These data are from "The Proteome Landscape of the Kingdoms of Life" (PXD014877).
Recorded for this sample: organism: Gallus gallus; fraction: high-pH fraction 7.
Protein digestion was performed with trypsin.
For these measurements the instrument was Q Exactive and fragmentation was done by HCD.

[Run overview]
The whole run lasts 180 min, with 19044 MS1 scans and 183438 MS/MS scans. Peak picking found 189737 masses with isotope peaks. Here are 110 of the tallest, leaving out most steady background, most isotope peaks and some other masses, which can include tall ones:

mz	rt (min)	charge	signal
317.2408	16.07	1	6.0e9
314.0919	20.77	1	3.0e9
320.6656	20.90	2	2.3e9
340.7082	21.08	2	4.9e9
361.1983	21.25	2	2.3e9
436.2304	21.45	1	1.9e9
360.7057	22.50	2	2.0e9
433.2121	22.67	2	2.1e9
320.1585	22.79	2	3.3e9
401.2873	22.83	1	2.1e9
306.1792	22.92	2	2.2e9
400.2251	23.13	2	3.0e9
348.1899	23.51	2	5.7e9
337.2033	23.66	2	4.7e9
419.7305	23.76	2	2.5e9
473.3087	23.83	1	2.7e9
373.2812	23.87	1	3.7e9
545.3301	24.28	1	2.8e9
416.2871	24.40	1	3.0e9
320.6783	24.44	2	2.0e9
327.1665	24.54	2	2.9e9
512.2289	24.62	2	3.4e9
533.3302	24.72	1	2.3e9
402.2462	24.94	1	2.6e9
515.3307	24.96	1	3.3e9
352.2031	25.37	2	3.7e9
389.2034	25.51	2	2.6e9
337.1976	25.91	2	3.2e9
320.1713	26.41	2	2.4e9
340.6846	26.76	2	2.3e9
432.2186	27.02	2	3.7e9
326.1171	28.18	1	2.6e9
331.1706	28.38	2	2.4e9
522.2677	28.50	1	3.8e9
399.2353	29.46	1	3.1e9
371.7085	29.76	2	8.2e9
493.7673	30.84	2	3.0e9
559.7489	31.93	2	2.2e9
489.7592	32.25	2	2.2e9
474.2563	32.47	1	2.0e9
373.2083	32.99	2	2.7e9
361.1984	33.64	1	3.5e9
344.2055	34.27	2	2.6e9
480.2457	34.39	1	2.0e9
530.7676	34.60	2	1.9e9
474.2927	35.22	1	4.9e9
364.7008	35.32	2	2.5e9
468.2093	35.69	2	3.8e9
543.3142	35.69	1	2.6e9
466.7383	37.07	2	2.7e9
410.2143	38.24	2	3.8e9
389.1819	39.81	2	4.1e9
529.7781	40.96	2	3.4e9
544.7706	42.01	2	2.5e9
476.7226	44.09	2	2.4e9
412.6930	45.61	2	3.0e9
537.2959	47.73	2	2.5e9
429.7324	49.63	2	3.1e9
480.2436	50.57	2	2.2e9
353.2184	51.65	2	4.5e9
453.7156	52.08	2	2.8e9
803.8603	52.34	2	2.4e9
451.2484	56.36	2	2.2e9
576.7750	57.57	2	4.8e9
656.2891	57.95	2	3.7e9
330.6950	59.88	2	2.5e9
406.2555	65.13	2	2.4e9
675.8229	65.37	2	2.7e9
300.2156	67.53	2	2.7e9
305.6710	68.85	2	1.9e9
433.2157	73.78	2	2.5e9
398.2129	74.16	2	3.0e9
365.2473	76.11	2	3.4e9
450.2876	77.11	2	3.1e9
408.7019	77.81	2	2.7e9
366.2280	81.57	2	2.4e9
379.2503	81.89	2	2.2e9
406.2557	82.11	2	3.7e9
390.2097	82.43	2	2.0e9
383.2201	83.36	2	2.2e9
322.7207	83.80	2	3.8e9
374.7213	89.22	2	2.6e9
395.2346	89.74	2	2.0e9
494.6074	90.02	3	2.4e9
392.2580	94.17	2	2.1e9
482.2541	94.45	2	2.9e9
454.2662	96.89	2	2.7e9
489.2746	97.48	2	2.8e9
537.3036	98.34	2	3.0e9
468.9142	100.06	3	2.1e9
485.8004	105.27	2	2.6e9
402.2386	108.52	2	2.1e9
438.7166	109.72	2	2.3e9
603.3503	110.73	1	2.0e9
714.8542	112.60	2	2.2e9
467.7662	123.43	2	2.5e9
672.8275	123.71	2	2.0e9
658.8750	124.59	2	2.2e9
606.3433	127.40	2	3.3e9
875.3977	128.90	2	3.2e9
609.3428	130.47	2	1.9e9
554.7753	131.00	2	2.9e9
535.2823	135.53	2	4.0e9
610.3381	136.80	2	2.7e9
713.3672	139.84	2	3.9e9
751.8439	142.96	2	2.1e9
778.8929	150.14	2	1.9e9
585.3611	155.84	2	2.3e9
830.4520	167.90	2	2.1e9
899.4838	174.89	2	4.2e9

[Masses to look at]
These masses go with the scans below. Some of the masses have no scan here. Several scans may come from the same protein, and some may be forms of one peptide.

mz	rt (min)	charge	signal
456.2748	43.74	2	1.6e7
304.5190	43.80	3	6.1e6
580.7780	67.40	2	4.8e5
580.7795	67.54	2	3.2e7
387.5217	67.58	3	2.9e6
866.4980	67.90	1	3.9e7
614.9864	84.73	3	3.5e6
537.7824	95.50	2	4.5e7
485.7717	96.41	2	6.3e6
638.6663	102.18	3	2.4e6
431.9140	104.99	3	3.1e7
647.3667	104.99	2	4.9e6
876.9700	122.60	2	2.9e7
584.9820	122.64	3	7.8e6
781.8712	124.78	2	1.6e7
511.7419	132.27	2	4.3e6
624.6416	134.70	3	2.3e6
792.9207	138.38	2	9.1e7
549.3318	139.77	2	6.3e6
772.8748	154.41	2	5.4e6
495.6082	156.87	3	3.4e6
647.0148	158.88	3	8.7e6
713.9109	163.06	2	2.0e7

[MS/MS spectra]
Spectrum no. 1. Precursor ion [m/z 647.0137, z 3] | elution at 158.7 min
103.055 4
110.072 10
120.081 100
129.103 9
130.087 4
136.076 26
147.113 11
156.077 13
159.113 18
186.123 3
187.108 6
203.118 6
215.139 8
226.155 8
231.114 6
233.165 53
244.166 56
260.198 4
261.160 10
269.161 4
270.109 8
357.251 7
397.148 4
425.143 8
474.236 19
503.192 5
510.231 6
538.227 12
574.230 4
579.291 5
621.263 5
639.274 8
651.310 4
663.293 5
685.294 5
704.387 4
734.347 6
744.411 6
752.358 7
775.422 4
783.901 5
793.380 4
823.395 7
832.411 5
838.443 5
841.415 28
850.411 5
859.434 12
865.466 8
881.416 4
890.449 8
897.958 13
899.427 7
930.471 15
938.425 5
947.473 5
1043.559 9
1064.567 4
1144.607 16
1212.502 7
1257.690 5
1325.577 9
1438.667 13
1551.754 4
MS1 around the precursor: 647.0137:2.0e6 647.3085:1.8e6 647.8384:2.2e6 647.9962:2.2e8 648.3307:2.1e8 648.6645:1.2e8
Annotated peaks: [(110.07, "H immonium"), (129.10, "y1-H2O"), (130.09, "y1-NH3"), (147.11, "y1"), (215.14, "b2"), (260.20, "y2"), (1438.67, "b13")]
Proposed peptides:
  TLESSEDDHQAPKLKIK (confidence 15%)
  LM[+15.9949]TTSTNNWM[+15.9949]LIKIIK (confidence 15%)
Looks chimeric with: FLDGDHLTLADC[+57.0215]NLLPK/3 at m/z 648.00, with y2 244.17, b2 261.16, y3 357.25, b6 685.29, y6 744.41, y7 859.43, b8 899.43, y8 930.47, y9 1043.56, y10 1144.61, y11 1257.69

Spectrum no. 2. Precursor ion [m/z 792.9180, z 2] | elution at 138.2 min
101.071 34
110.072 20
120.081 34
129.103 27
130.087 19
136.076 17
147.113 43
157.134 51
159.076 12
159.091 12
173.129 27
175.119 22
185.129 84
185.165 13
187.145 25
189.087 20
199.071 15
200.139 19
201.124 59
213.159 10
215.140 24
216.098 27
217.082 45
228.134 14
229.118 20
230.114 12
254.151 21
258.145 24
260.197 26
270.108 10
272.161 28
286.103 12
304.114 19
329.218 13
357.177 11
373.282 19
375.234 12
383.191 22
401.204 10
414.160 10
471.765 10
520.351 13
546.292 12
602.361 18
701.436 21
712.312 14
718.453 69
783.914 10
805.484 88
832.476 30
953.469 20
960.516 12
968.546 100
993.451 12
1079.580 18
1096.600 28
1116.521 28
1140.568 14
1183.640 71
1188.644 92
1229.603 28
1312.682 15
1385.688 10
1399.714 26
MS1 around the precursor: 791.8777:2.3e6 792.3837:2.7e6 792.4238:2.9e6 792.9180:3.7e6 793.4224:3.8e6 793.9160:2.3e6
Annotated peaks: [(101.07, "Q immonium"), (120.08, "F immonium"), (129.10, "y1-H2O"), (130.09, "y1-NH3"), (136.08, "Y immonium"), (147.11, "y1"), (157.13, "a2"), (159.08, "internal-AS"), (185.13, "b2"), (189.09, "internal-SE-CO"), (199.07, "internal-SE-H2O"), (216.10, "internal-SQ"), (217.08, "internal-SE"), (254.15, "b3-H2O"), (260.20, "y2"), (272.16, "b3"), (286.10, "internal-SES-H2O"), (304.11, "internal-SES"), (373.28, "y3"), (383.19, "b4-H2O"), (401.20, "b4"), (520.35, "y4"), (718.45, "y6"), (783.91, "precursor-NH3²⁺"), (805.48, "y7"), (968.55, "y8"), (1079.58, "y9-NH3"), (1096.60, "y9"), (1183.64, "y10"), (1312.68, "y11"), (1399.71, "y12")]
Proposed peptides:
  LASESQYSPTFLLK at M+1 (confidence 99%)
Source protein: UTP20 small subunit processome component (UTP20, A0A8V0YC22)

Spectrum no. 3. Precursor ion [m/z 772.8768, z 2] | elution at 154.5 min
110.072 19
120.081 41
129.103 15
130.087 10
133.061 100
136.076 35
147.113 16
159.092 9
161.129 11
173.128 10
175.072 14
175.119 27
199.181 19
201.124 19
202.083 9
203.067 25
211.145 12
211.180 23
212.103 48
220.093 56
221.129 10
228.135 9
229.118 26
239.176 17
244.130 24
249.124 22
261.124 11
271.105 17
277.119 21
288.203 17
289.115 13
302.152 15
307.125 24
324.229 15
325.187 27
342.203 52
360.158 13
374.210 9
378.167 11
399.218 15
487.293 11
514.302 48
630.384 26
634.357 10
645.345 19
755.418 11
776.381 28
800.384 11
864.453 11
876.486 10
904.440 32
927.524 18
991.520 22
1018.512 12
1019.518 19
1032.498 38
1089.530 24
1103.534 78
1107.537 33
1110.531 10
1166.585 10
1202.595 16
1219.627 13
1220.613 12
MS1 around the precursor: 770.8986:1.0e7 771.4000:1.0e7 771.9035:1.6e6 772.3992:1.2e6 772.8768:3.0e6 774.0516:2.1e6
Annotated peaks: [(120.08, "F immonium"), (133.06, "y1"), (136.08, "Y immonium"), (202.08, "y2-H2O"), (203.07, "y2-NH3"), (220.09, "y2"), (261.12, "b2"), (289.12, "y3-H2O"), (307.13, "y3"), (324.23, "internal-PLL"), (360.16, "internal-FTE-H2O"), (374.21, "b3"), (378.17, "internal-FTE"), (487.29, "b4"), (634.36, "b5"), (864.45, "b7"), (1107.54, "b10-H2O"), (1220.61, "b11-H2O")]
Proposed peptides:
  YPLLFTESSSISSN (confidence 99%)
Source protein: UTP20 small subunit processome component (UTP20, A0A8V0YC22)

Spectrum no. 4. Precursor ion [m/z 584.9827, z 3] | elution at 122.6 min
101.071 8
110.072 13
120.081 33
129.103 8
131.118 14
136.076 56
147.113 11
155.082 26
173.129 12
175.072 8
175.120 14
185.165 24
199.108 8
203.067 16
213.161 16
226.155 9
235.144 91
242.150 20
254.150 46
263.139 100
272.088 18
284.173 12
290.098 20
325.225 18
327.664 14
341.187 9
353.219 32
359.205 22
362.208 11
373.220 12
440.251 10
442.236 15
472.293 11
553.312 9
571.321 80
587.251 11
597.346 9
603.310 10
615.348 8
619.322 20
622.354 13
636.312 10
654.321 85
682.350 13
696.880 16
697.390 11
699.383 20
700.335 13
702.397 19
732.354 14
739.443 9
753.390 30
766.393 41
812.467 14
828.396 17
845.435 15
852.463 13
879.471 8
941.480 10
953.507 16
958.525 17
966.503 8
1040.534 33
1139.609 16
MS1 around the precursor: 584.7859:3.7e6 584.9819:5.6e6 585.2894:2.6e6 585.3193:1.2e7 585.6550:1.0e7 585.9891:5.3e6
Annotated peaks: [(101.07, "Q immonium"), (175.12, "y1"), (242.15, "b2"), (341.19, "y6-H2O²⁺"), (373.22, "y3"), (553.31, "y5-H2O"), (571.32, "y5"), (682.35, "y6-NH3"), (699.38, "y6"), (812.47, "y7"), (828.40, "b7"), (941.48, "b8")]
Proposed peptides:
  LQPESC[+57.0215]LLLQPTPTR (confidence 99%)
Source protein: UTP20 small subunit processome component (UTP20, A0A8V0YC22)

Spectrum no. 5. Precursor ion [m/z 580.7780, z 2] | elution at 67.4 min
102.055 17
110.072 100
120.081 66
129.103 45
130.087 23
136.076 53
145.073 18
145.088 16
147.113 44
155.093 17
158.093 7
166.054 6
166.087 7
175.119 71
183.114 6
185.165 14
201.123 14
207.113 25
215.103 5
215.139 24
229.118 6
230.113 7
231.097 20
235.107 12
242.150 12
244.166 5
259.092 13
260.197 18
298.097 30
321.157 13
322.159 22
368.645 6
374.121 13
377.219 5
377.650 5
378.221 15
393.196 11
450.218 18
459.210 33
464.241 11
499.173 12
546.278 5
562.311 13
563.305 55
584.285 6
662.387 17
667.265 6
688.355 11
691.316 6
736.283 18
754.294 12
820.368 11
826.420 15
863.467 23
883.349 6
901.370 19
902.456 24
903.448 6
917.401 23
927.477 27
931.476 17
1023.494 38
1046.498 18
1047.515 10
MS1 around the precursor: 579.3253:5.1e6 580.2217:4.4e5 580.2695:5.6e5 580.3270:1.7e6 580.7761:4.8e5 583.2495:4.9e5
Annotated peaks: [(110.07, "H immonium"), (120.08, "F immonium"), (129.10, "y1-H2O"), (130.09, "y1-NH3"), (147.11, "y1"), (260.20, "y2"), (298.10, "b2"), (368.65, "b7-H2O²⁺"), (377.65, "b7²⁺"), (499.17, "b4"), (662.39, "y6"), (667.27, "b6"), (736.28, "b7-H2O"), (754.29, "b7"), (863.47, "y8"), (883.35, "b8-H2O"), (901.37, "b8"), (1023.49, "y9")]
Proposed peptides:
  HC[+57.0215]SNPASFLK (confidence 99%)
Source protein: UTP20 small subunit processome component (UTP20, A0A8V0YC22)

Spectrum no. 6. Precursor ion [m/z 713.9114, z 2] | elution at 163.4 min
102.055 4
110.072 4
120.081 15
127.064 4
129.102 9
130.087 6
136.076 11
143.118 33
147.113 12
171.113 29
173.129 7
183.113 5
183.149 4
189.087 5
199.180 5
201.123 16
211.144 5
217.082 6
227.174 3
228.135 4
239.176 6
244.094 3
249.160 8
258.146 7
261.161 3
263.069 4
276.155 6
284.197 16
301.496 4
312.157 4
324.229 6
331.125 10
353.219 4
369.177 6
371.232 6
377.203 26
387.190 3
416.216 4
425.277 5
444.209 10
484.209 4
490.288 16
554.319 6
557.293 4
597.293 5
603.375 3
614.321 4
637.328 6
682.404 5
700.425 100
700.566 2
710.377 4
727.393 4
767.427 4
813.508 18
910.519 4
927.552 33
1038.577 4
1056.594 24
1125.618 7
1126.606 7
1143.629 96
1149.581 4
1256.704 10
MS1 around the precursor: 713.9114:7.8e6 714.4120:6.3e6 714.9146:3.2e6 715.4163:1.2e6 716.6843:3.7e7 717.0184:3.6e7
Annotated peaks: [(102.06, "E immonium"), (129.10, "y1-H2O"), (130.09, "y1-NH3"), (143.12, "a2"), (147.11, "y1"), (171.11, "b2"), (173.13, "internal-IS-CO"), (183.11, "internal-IS-H2O"), (183.15, "internal-LP-CO"), (189.09, "internal-SE-CO"), (199.18, "internal-LI-CO"), (201.12, "internal-IS"), (211.14, "internal-LP"), (217.08, "internal-SE"), (227.17, "internal-LI"), (228.14, "internal-NL"), (244.09, "internal-EN"), (258.15, "y2-H2O"), (276.16, "y2"), (284.20, "b3"), (324.23, "internal-LPL"), (331.13, "internal-SEN"), (353.22, "b4-H2O"), (371.23, "b4"), (377.20, "y3"), (425.28, "internal-PLLT"), (444.21, "internal-ISEN"), (490.29, "y4"), (554.32, "internal-PLLTE"), (597.29, "b6-NH3"), (603.38, "y5"), (614.32, "b6"), (700.43, "y6"), (710.38, "b7-NH3"), (727.39, "b7"), (813.51, "y7"), (910.52, "y8-NH3"), (927.55, "y8"), (1038.58, "y9-H2O"), (1056.59, "y9"), (1125.62, "y10-H2O"), (1126.61, "y10-NH3"), (1143.63, "y10"), (1256.70, "y11")]
Proposed peptides:
  GLISENLPLLTEK (confidence 99%)
Source protein: UTP20 small subunit processome component (UTP20, A0A8V0YC22)

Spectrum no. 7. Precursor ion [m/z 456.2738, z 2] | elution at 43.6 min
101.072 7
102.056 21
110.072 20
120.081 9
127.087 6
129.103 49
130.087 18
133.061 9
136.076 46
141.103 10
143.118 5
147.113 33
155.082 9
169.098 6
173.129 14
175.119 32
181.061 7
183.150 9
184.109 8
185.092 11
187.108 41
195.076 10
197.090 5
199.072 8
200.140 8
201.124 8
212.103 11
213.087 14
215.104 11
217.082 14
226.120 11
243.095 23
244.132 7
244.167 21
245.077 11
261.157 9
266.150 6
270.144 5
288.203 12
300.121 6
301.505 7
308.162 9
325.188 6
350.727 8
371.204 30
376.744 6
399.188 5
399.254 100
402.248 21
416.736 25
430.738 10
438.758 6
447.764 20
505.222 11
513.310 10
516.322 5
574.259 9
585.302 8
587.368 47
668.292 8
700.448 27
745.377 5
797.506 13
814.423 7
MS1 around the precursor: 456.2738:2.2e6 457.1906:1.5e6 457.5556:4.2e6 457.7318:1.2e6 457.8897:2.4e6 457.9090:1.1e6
Annotated peaks: [(175.12, "y1"), (184.11, "a2"), (195.08, "b2-NH3"), (212.10, "b2"), (288.20, "y2"), (308.16, "b3-NH3"), (325.19, "b3"), (350.73, "y5²⁺"), (399.25, "y6²⁺"), (402.25, "y3"), (447.76, "precursor-NH3²⁺"), (587.37, "y4"), (700.45, "y5"), (797.51, "y6")]
Proposed peptides:
  NPLK[+57.0215]NLR (confidence 90%)
Source protein: UTP20 small subunit processome component (UTP20, A0A8V0YC22) (or a close relative)

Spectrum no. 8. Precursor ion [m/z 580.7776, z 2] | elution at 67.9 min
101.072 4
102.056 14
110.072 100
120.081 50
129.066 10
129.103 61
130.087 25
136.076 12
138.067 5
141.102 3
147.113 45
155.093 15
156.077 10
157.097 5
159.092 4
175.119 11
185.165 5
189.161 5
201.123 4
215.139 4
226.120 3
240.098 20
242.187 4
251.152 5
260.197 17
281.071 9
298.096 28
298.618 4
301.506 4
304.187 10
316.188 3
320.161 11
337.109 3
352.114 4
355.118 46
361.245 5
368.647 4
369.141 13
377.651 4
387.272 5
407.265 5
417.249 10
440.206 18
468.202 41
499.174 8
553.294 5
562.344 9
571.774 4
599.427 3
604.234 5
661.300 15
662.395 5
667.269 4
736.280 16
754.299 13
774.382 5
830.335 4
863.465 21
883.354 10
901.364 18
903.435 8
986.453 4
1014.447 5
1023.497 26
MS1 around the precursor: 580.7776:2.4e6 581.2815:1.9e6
The same precursor as scan 5. The peaks in common include scan 5's b7, b7²⁺, b8, y1, y2, y6, y8 and y9.
Annotated peaks: [(110.07, "H immonium"), (120.08, "F immonium"), (129.10, "y1-H2O"), (130.09, "y1-NH3"), (147.11, "y1"), (242.19, "y2-H2O"), (260.20, "y2"), (298.10, "b2"), (298.62, "b5²⁺"), (368.65, "b7-H2O²⁺"), (369.14, "b7-NH3²⁺"), (377.65, "b7²⁺"), (407.27, "y3"), (499.17, "b4"), (571.77, "precursor-H2O²⁺"), (662.40, "y6"), (667.27, "b6"), (736.28, "b7-H2O"), (754.30, "b7"), (863.47, "y8"), (883.35, "b8-H2O"), (901.36, "b8"), (986.45, "a9"), (1014.45, "b9"), (1023.50, "y9")]
Proposed peptides:
  HC[+57.0215]SNPASFLK (confidence 99%)
Source protein: UTP20 small subunit processome component (UTP20, A0A8V0YC22)

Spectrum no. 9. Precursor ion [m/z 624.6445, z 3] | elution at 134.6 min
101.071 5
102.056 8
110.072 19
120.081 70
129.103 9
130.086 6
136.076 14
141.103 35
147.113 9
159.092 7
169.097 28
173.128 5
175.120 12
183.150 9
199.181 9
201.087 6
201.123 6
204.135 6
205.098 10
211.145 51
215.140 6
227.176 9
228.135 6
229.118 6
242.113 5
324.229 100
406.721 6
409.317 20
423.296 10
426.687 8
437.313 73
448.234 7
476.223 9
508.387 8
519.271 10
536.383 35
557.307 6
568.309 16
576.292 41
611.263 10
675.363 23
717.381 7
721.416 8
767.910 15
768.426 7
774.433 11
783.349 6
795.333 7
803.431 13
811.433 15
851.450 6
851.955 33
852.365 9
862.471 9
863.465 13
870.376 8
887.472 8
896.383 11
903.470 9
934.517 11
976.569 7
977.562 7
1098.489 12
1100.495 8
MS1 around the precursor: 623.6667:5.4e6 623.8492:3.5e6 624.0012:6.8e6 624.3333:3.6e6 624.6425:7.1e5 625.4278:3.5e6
Annotated peaks: [(102.06, "E immonium"), (110.07, "H immonium"), (175.12, "y1"), (426.69, "b8-H2O²⁺"), (448.23, "y3"), (476.22, "b9-H2O²⁺"), (519.27, "y4"), (576.29, "y5"), (611.26, "b5"), (675.36, "y6"), (774.43, "y7"), (783.35, "b7"), (852.37, "b8-H2O"), (870.38, "b8"), (903.47, "y8"), (1098.49, "b10")]
Proposed peptides:
  HENMVTASVEVVGAIC[+57.0215]R (confidence 99%)
Source protein: UTP20 small subunit processome component (UTP20, A0A8V0YC22)

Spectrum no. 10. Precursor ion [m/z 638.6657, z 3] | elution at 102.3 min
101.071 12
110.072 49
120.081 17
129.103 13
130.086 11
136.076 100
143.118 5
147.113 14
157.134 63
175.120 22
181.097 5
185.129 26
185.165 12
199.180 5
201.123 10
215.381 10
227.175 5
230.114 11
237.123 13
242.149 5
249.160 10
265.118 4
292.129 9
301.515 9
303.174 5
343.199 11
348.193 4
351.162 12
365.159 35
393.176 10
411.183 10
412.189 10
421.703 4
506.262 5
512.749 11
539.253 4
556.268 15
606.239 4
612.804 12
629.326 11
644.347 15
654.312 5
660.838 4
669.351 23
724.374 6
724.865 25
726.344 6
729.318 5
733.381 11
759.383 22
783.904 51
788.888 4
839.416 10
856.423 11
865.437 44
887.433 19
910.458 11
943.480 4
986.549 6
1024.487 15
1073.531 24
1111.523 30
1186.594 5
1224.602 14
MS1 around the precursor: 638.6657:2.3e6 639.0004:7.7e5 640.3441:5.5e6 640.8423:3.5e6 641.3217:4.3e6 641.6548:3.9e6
Annotated peaks: [(101.07, "Q immonium"), (110.07, "H immonium"), (136.08, "Y immonium"), (157.13, "a2"), (175.12, "y1"), (185.13, "b2"), (199.18, "internal-LL-CO"), (201.12, "internal-LS"), (227.18, "internal-LL"), (230.11, "internal-TQ"), (237.12, "internal-YT-CO"), (242.15, "internal-QL"), (265.12, "internal-YT"), (303.17, "y2"), (343.20, "internal-TQL"), (348.19, "b3"), (393.18, "internal-YTQ"), (506.26, "internal-LYTQ"), (512.75, "y8²⁺"), (556.27, "y9²⁺"), (612.80, "y10²⁺"), (644.35, "y5"), (660.84, "y11-NH3²⁺"), (669.35, "y11²⁺"), (724.37, "y12-H2O²⁺"), (724.87, "y12-NH3²⁺"), (733.38, "y12²⁺"), (759.38, "y6"), (783.90, "y13²⁺"), (856.42, "y14-H2O²⁺"), (865.44, "y14²⁺"), (887.43, "y7"), (1024.49, "y8"), (1111.52, "y9"), (1224.60, "y10")]
Proposed peptides:
  ALYTQLLSHQDQNVQR (confidence 99%)
Source protein: UTP20 small subunit processome component (UTP20, A0A8V0YC22)

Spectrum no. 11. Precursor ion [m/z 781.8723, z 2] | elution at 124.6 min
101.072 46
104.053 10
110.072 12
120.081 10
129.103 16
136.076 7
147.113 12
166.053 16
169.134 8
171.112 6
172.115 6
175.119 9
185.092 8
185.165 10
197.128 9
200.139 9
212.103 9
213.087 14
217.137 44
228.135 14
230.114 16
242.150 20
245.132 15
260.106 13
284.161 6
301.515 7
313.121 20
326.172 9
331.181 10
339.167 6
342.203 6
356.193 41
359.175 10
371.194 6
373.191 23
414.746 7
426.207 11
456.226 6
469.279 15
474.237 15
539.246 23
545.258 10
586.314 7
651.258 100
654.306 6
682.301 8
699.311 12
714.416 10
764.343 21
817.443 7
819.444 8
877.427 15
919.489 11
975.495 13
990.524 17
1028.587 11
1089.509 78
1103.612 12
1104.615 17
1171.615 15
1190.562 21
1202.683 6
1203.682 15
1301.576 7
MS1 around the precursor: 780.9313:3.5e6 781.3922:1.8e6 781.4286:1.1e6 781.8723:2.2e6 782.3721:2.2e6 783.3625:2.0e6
Annotated peaks: [(101.07, "Q immonium"), (104.05, "M immonium"), (129.10, "y1-H2O"), (147.11, "y1"), (217.14, "a2"), (245.13, "b2"), (326.17, "internal-PDL"), (342.20, "internal-DLL"), (373.19, "b3"), (456.23, "b4-H2O"), (474.24, "b4"), (545.26, "y9²⁺"), (651.26, "y5"), (764.34, "y6"), (877.43, "y7"), (1089.51, "y9"), (1190.56, "y10"), (1301.58, "y11-NH3")]
Proposed peptides:
  MLQTPDLLPSC[+57.0215]C[+57.0215]K (confidence 99%)
Source protein: UTP20 small subunit processome component (UTP20, A0A8V0YC22)

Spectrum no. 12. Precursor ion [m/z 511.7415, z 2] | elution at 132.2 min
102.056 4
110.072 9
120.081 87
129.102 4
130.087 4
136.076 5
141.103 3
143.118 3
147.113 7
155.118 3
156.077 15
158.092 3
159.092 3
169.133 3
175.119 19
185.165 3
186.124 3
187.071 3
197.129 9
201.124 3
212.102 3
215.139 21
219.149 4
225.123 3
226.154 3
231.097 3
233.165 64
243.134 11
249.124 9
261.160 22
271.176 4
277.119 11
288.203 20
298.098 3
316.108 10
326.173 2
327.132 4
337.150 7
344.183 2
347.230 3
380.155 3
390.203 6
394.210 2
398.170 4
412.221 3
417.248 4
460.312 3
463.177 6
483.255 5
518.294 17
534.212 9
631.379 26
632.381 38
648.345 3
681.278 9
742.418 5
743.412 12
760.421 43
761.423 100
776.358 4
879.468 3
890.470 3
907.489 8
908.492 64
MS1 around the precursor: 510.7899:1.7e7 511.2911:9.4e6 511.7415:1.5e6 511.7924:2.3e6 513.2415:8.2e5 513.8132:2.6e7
Annotated peaks: [(102.06, "a1"), (110.07, "H immonium"), (120.08, "F immonium"), (156.08, "y1"), (215.14, "a2"), (225.12, "b2-H2O"), (243.13, "b2"), (298.10, "y2-H2O"), (316.11, "y2"), (463.18, "y3"), (534.21, "y4"), (681.28, "y5")]
Proposed peptides:
  ELVFAFC[+57.0215]H (confidence 85%)
Source protein: UTP20 small subunit processome component (UTP20, A0A8V0YC22)

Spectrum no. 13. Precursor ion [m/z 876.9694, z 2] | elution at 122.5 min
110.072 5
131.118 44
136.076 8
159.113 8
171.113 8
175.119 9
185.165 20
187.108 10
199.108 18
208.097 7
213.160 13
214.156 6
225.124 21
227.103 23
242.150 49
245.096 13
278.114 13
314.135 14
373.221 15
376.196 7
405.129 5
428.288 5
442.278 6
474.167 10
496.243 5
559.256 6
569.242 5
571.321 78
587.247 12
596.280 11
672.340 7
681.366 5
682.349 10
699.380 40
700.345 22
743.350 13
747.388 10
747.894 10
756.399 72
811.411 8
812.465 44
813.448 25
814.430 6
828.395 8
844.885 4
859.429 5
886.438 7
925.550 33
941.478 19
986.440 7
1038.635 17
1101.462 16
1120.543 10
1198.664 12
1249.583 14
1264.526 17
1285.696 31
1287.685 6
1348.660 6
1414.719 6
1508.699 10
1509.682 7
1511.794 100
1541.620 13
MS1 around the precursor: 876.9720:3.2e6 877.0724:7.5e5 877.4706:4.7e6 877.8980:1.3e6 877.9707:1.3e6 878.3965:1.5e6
The same neutral mass as scan 4, in a different charge state and at about the same time. Shared peaks include scan 4's b2, b7, b8, y1, y3, y5, y6 and y7.
Annotated peaks: [(171.11, "internal-PT-CO"), (175.12, "y1"), (199.11, "internal-PT"), (214.16, "a2"), (225.12, "b2-NH3"), (227.10, "internal-PE"), (242.15, "b2"), (314.14, "internal-PES"), (373.22, "y3"), (474.17, "internal-PESC[+57.0215]"), (571.32, "y5"), (587.25, "internal-PESC[+57.0215]L"), (681.37, "y6-H2O"), (682.35, "y6-NH3"), (699.38, "y6"), (747.39, "y13-H2O²⁺"), (747.89, "y13-NH3²⁺"), (756.40, "y13²⁺"), (812.47, "y7"), (828.40, "b7"), (925.55, "y8"), (941.48, "b8"), (1038.64, "y9"), (1198.66, "y10"), (1285.70, "y11"), (1511.79, "y13")]
Proposed peptides:
  LQPESC[+57.0215]LLLQPTPTR (confidence 99%)
Source protein: UTP20 small subunit processome component (UTP20, A0A8V0YC22)

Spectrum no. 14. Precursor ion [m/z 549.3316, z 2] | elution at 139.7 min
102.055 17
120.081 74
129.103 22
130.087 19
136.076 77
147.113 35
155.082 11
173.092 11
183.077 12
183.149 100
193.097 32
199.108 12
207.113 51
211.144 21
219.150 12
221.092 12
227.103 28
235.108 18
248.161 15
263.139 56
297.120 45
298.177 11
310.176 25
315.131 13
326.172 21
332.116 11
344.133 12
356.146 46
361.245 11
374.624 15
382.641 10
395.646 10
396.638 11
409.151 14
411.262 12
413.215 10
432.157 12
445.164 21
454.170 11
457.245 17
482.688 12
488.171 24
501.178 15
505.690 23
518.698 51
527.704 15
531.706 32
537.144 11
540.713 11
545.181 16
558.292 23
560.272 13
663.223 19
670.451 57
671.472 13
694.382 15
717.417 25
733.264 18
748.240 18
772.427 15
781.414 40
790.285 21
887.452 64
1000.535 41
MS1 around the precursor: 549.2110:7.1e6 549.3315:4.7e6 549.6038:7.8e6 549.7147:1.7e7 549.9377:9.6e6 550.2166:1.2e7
Annotated peaks: [(102.06, "a1"), (129.10, "y1-H2O"), (130.09, "y1-NH3"), (147.11, "y1"), (173.09, "a2"), (183.08, "b2-H2O"), (297.12, "b3-H2O"), (315.13, "b3"), (670.45, "y6")]
Proposed peptides:
  EANLPSILLK (confidence 60%)
Source protein: UTP20 small subunit processome component (UTP20, A0A8V0YC22), if the peptide is right

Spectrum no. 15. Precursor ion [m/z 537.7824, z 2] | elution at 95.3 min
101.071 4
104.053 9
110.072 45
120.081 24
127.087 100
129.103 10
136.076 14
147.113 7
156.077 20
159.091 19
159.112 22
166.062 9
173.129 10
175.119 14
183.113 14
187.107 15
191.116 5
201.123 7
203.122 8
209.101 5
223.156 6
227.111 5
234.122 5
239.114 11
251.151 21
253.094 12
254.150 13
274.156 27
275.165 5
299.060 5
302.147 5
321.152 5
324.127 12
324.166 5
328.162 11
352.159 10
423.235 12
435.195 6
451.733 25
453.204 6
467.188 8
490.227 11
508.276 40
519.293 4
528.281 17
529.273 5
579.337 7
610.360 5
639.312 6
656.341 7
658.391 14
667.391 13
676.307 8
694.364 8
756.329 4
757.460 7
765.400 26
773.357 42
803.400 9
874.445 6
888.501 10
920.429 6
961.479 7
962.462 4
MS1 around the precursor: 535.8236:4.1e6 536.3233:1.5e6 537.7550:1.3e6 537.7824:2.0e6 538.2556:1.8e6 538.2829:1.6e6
Annotated peaks: [(101.07, "Q immonium"), (110.07, "H immonium"), (120.08, "F immonium"), (156.08, "y1"), (173.13, "a2"), (183.11, "b2-H2O"), (201.12, "b2"), (227.11, "y2"), (254.15, "b3-H2O"), (328.16, "y3"), (423.24, "y4-H2O"), (528.28, "y5"), (529.27, "precursor-NH3²⁺"), (639.31, "y6-NH3"), (656.34, "y6"), (803.40, "y7"), (874.45, "y8"), (961.48, "y9")]
Proposed peptides:
  LSAFQSITAH (confidence 99%)
Source protein: UTP20 small subunit processome component (UTP20, A0A8V0YC22)

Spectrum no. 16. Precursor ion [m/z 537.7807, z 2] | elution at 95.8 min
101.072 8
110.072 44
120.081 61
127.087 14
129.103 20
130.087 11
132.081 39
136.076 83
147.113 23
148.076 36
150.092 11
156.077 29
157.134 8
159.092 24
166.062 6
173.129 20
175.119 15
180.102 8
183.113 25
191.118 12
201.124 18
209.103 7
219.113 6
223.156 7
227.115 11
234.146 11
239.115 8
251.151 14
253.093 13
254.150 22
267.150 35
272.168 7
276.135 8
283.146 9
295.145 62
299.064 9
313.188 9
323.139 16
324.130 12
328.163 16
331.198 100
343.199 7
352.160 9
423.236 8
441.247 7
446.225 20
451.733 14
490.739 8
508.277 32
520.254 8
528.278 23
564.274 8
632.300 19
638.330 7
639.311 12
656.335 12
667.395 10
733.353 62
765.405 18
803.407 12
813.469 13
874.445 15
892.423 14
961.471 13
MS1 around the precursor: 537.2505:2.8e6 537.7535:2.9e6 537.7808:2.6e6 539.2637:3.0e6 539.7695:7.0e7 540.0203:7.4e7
The same precursor as scan 15. Shared peaks include that scan's y1, y2, y3, y5, y6, y7, y8 and y9.
Annotated peaks: [(101.07, "Q immonium"), (110.07, "H immonium"), (120.08, "F immonium"), (156.08, "y1"), (173.13, "a2"), (183.11, "b2-H2O"), (201.12, "b2"), (209.10, "y2-H2O"), (227.12, "y2"), (254.15, "b3-H2O"), (328.16, "y3"), (423.24, "y4-H2O"), (441.25, "y4"), (528.28, "y5"), (638.33, "y6-H2O"), (639.31, "y6-NH3"), (656.34, "y6"), (803.41, "y7"), (874.45, "y8"), (961.47, "y9")]
Proposed peptides:
  LSAFQSITAH (confidence 99%)
Source protein: UTP20 small subunit processome component (UTP20, A0A8V0YC22)

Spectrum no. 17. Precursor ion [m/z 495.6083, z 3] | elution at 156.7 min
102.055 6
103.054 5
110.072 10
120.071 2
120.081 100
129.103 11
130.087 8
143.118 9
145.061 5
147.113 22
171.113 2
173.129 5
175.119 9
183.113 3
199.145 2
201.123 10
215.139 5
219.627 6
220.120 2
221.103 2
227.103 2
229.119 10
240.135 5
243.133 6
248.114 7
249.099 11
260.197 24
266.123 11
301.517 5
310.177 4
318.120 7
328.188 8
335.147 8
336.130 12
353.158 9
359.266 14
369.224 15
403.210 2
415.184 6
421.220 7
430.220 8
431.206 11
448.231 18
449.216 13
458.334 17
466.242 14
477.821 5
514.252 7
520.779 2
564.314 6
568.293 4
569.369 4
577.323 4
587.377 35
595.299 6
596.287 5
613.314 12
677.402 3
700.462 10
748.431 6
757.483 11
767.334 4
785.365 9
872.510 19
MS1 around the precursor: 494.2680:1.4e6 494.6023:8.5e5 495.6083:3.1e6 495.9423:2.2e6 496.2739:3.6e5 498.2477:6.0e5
Annotated peaks: [(102.06, "E immonium"), (110.07, "H immonium"), (120.08, "F immonium"), (129.10, "y1-H2O"), (130.09, "y1-NH3"), (143.12, "internal-GL-CO"), (147.11, "y1"), (171.11, "internal-GL"), (173.13, "internal-SL-CO"), (183.11, "internal-SL-H2O"), (199.15, "internal-VV"), (201.12, "internal-SL"), (215.14, "internal-LE-CO"), (229.12, "internal-EV"), (243.13, "internal-LE"), (248.11, "b2-H2O"), (249.10, "b2-NH3"), (260.20, "y2"), (266.12, "b2"), (310.18, "internal-EVV-H2O"), (328.19, "internal-EVV"), (335.15, "b3-H2O"), (336.13, "b3-NH3"), (353.16, "b3"), (359.27, "y3"), (415.18, "internal-N[+0.9840]GLE"), (448.23, "b4-H2O"), (449.22, "b4-NH3"), (458.33, "y4"), (466.24, "b4"), (514.25, "b9²⁺"), (569.37, "y5-H2O"), (587.38, "y5"), (595.30, "b5-H2O"), (596.29, "b5-NH3"), (613.31, "b5"), (700.46, "y6"), (757.48, "y7"), (785.37, "b7"), (872.51, "y8")]
Proposed peptides:
  QHSLFN[+0.9840]GLEVVLK (confidence 99%)
Source protein: UTP20 small subunit processome component (UTP20, A0A8V0YC22)

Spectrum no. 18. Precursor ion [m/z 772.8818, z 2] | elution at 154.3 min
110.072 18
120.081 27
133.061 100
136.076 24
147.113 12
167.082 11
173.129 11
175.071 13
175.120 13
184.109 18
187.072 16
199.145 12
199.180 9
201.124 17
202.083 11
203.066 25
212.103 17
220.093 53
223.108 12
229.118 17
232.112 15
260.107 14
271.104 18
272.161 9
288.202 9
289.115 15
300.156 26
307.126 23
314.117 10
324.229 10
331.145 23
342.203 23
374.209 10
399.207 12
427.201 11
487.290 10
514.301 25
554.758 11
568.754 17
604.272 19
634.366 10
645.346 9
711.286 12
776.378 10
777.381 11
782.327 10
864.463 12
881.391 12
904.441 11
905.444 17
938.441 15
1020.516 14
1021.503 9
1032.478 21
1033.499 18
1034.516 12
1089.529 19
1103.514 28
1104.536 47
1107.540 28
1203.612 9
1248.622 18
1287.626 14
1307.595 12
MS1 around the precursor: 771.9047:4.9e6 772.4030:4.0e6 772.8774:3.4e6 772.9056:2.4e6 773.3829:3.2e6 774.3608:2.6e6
The same precursor as scan 3 and at about the same time. Shared peaks include scan 3's b3, b4, b5, y1, y2 and y3.
Annotated peaks: [(120.08, "F immonium"), (133.06, "y1"), (136.08, "Y immonium"), (202.08, "y2-H2O"), (203.07, "y2-NH3"), (220.09, "y2"), (289.12, "y3-H2O"), (307.13, "y3"), (324.23, "internal-PLL"), (374.21, "b3"), (487.29, "b4"), (634.37, "b5"), (1020.52, "b9-H2O"), (1107.54, "b10-H2O")]
Proposed peptides:
  YPLLFTESSSISSN (confidence 90%)
Source protein: UTP20 small subunit processome component (UTP20, A0A8V0YC22)

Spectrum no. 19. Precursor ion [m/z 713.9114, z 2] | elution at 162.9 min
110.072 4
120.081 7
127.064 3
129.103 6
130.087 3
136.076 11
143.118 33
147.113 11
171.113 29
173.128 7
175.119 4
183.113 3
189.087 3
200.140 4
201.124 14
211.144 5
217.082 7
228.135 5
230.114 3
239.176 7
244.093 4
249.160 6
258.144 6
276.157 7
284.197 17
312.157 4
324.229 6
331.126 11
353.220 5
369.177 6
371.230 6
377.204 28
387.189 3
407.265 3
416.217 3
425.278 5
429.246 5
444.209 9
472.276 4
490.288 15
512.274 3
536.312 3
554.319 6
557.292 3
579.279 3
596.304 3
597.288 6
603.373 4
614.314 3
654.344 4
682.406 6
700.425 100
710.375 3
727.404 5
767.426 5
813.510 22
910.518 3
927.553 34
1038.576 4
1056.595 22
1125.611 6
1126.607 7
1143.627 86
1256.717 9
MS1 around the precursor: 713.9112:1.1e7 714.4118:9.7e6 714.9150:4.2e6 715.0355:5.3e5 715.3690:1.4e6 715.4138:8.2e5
The same precursor as scan 6. The peaks in common include that scan's y4, y5, y6, y7, y8, y9, y10 and y11.
Annotated peaks: [(129.10, "y1-H2O"), (130.09, "y1-NH3"), (143.12, "a2"), (147.11, "y1"), (171.11, "b2"), (173.13, "internal-IS-CO"), (183.11, "internal-IS-H2O"), (189.09, "internal-SE-CO"), (200.14, "internal-NL-CO"), (201.12, "internal-IS"), (211.14, "internal-LP"), (217.08, "internal-SE"), (228.14, "internal-NL"), (244.09, "internal-EN"), (258.14, "y2-H2O"), (276.16, "y2"), (284.20, "b3"), (324.23, "internal-LPL"), (331.13, "internal-SEN"), (353.22, "b4-H2O"), (371.23, "b4"), (377.20, "y3"), (425.28, "internal-PLLT"), (444.21, "internal-ISEN"), (472.28, "y4-H2O"), (490.29, "y4"), (554.32, "internal-PLLTE"), (596.30, "b6-H2O"), (597.29, "b6-NH3"), (603.37, "y5"), (614.31, "b6"), (700.43, "y6"), (710.38, "b7-NH3"), (727.40, "b7"), (813.51, "y7"), (910.52, "y8-NH3"), (927.55, "y8"), (1038.58, "y9-H2O"), (1056.60, "y9"), (1125.61, "y10-H2O"), (1126.61, "y10-NH3"), (1143.63, "y10"), (1256.72, "y11")]
Proposed peptides:
  GLISENLPLLTEK (confidence 99%)
Source protein: UTP20 small subunit processome component (UTP20, A0A8V0YC22)

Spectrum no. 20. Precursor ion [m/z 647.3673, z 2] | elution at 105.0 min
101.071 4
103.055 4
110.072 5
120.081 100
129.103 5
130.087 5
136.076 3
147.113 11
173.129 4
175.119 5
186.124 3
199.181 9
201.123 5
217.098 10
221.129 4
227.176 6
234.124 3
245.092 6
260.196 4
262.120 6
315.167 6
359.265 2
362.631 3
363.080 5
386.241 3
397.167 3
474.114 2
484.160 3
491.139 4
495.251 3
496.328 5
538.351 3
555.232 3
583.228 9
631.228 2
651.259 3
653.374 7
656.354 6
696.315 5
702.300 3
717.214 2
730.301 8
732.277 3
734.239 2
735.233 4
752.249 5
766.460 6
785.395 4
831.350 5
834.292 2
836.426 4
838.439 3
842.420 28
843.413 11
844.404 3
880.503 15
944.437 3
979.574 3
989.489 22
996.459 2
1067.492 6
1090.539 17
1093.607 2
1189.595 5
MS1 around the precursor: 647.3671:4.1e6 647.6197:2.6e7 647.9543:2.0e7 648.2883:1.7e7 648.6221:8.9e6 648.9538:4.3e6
Annotated peaks: [(110.07, "H immonium"), (173.13, "a2"), (175.12, "y1"), (201.12, "b2"), (315.17, "b3"), (538.35, "y4"), (653.37, "y5"), (766.46, "y6"), (880.50, "y7"), (979.57, "y8"), (1093.61, "y9")]
Proposed peptides:
  LSNVNIDIIHR (confidence 90%)
Source protein: UTP20 small subunit processome component (UTP20, A0A8V0YC22)

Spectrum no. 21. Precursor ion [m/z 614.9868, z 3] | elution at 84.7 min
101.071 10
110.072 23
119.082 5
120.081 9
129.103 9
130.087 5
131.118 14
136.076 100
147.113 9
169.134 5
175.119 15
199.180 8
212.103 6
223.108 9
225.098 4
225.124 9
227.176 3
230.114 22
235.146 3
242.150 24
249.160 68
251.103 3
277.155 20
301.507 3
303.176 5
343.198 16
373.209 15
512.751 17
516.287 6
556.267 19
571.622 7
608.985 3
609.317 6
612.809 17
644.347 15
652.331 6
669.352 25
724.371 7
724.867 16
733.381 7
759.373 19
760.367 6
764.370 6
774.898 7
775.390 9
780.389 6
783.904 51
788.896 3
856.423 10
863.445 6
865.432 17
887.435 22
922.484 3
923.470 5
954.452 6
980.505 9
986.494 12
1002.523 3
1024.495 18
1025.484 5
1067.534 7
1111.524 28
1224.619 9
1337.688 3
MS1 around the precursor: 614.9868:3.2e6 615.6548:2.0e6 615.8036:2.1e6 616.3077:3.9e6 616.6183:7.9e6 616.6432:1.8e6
Compared with scan 10, this peptide measures about 71.04 Da lighter. Shared peaks include scan 10's y9, y9²⁺, y10, y10²⁺, y11²⁺, y12²⁺, y13²⁺ and y14²⁺. Shifted by that mass: scan 10's b3 to 277.16 (b2 here).
Annotated peaks: [(101.07, "Q immonium"), (110.07, "H immonium"), (136.08, "Y immonium"), (175.12, "y1"), (199.18, "internal-LL-CO"), (212.10, "internal-TQ-H2O"), (225.10, "internal-SH"), (227.18, "internal-LL"), (230.11, "internal-TQ"), (242.15, "internal-QL"), (249.16, "a2"), (277.16, "b2"), (303.18, "y2"), (343.20, "internal-TQL"), (512.75, "y8²⁺"), (516.29, "y4"), (556.27, "y9²⁺"), (608.99, "precursor-H2O³⁺"), (609.32, "precursor-NH3³⁺"), (612.81, "y10²⁺"), (644.35, "y5"), (669.35, "y11²⁺"), (724.37, "y12-H2O²⁺"), (724.87, "y12-NH3²⁺"), (733.38, "y12²⁺"), (759.37, "y6"), (774.90, "y13-H2O²⁺"), (775.39, "y13-NH3²⁺"), (783.90, "y13²⁺"), (856.42, "y14-H2O²⁺"), (865.43, "y14²⁺"), (887.44, "y7"), (1024.50, "y8"), (1111.52, "y9"), (1224.62, "y10"), (1337.69, "y11")]
Proposed peptides:
  LYTQLLSHQDQNVQR (confidence 99%)
Source protein: UTP20 small subunit processome component (UTP20, A0A8V0YC22)

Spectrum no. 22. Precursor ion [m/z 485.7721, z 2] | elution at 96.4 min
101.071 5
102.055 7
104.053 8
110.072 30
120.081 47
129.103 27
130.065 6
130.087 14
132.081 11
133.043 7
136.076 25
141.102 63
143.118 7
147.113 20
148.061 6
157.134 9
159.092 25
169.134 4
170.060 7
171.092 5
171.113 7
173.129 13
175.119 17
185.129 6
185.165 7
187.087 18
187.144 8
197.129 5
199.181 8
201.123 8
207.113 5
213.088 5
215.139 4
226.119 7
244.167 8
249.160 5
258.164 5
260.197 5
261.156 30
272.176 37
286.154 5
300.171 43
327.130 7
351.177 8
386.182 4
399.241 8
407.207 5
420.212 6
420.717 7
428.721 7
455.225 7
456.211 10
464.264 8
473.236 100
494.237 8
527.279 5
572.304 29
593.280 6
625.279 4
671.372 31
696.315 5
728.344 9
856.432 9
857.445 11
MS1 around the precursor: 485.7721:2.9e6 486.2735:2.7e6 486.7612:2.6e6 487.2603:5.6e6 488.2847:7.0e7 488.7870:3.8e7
Annotated peaks: [(129.10, "y1-H2O"), (130.09, "y1-NH3"), (147.11, "y1"), (159.09, "W immonium"), (169.13, "internal-VP-CO"), (197.13, "internal-VP"), (213.09, "internal-PD"), (261.16, "y2"), (272.18, "a2"), (286.15, "internal-WV"), (300.17, "b2"), (327.13, "internal-PDN"), (399.24, "b3"), (420.72, "y7-NH3²⁺"), (455.23, "y4-H2O"), (456.21, "y4-NH3"), (473.24, "y4"), (572.30, "y5"), (671.37, "y6"), (857.45, "y7")]
Proposed peptides:
  LWVVPDNK (confidence 99%)
Source protein: Potassium channel tetramerization domain containing 21 (KCTD21, A0A8V0X454)

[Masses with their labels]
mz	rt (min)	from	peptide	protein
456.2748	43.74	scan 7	NPLK[+57.0215]NLR	UTP20 (or a close relative)
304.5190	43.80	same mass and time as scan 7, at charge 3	NPLK[+57.0215]NLR	UTP20 (or a close relative)
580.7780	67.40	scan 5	HC[+57.0215]SNPASFLK	UTP20
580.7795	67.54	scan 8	HC[+57.0215]SNPASFLK	UTP20
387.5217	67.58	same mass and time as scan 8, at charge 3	HC[+57.0215]SNPASFLK	UTP20
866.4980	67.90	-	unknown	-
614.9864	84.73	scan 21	LYTQLLSHQDQNVQR	UTP20
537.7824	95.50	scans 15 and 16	LSAFQSITAH	UTP20
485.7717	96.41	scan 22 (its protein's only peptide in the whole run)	LWVVPDNK	KCTD21 (rests on one peptide)
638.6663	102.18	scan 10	ALYTQLLSHQDQNVQR	UTP20
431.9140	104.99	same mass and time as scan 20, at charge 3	LSNVNIDIIHR	UTP20
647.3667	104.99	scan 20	LSNVNIDIIHR	UTP20
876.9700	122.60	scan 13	LQPESC[+57.0215]LLLQPTPTR	UTP20
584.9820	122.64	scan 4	LQPESC[+57.0215]LLLQPTPTR	UTP20
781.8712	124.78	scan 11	MLQTPDLLPSC[+57.0215]C[+57.0215]K	UTP20
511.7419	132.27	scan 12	ELVFAFC[+57.0215]H	UTP20
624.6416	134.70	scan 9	HENMVTASVEVVGAIC[+57.0215]R	UTP20
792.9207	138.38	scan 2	LASESQYSPTFLLK at M+1	UTP20
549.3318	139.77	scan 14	EANLPSILLK (uncertain)	UTP20, if the peptide is right
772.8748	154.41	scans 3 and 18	YPLLFTESSSISSN	UTP20
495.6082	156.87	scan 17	QHSLFN[+0.9840]GLEVVLK	UTP20
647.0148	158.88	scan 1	TLESSEDDHQAPKLKIK (only a guess)	-
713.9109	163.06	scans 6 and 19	GLISENLPLLTEK	UTP20

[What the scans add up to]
- Scans 2, 3, 4, 5, 6, 7, 8, 9, 10, 11, 12, 13, 15, 16, 17, 18, 19, 20 and 21: 14 peptides of UTP20 small subunit processome component (UTP20, A0A8V0YC22). These scans cover residues 23-33, 351-363, 467-480, 947-962, 1102-1114, 1154-1160, 1199-1212, 1391-1400, 1458-1467, 1637-1653, 2041-2053, 2066-2080 and 2547-2554 of its 2801 residues. 1 of the peptides could also come from a close relative. Scan 14 may belong here too.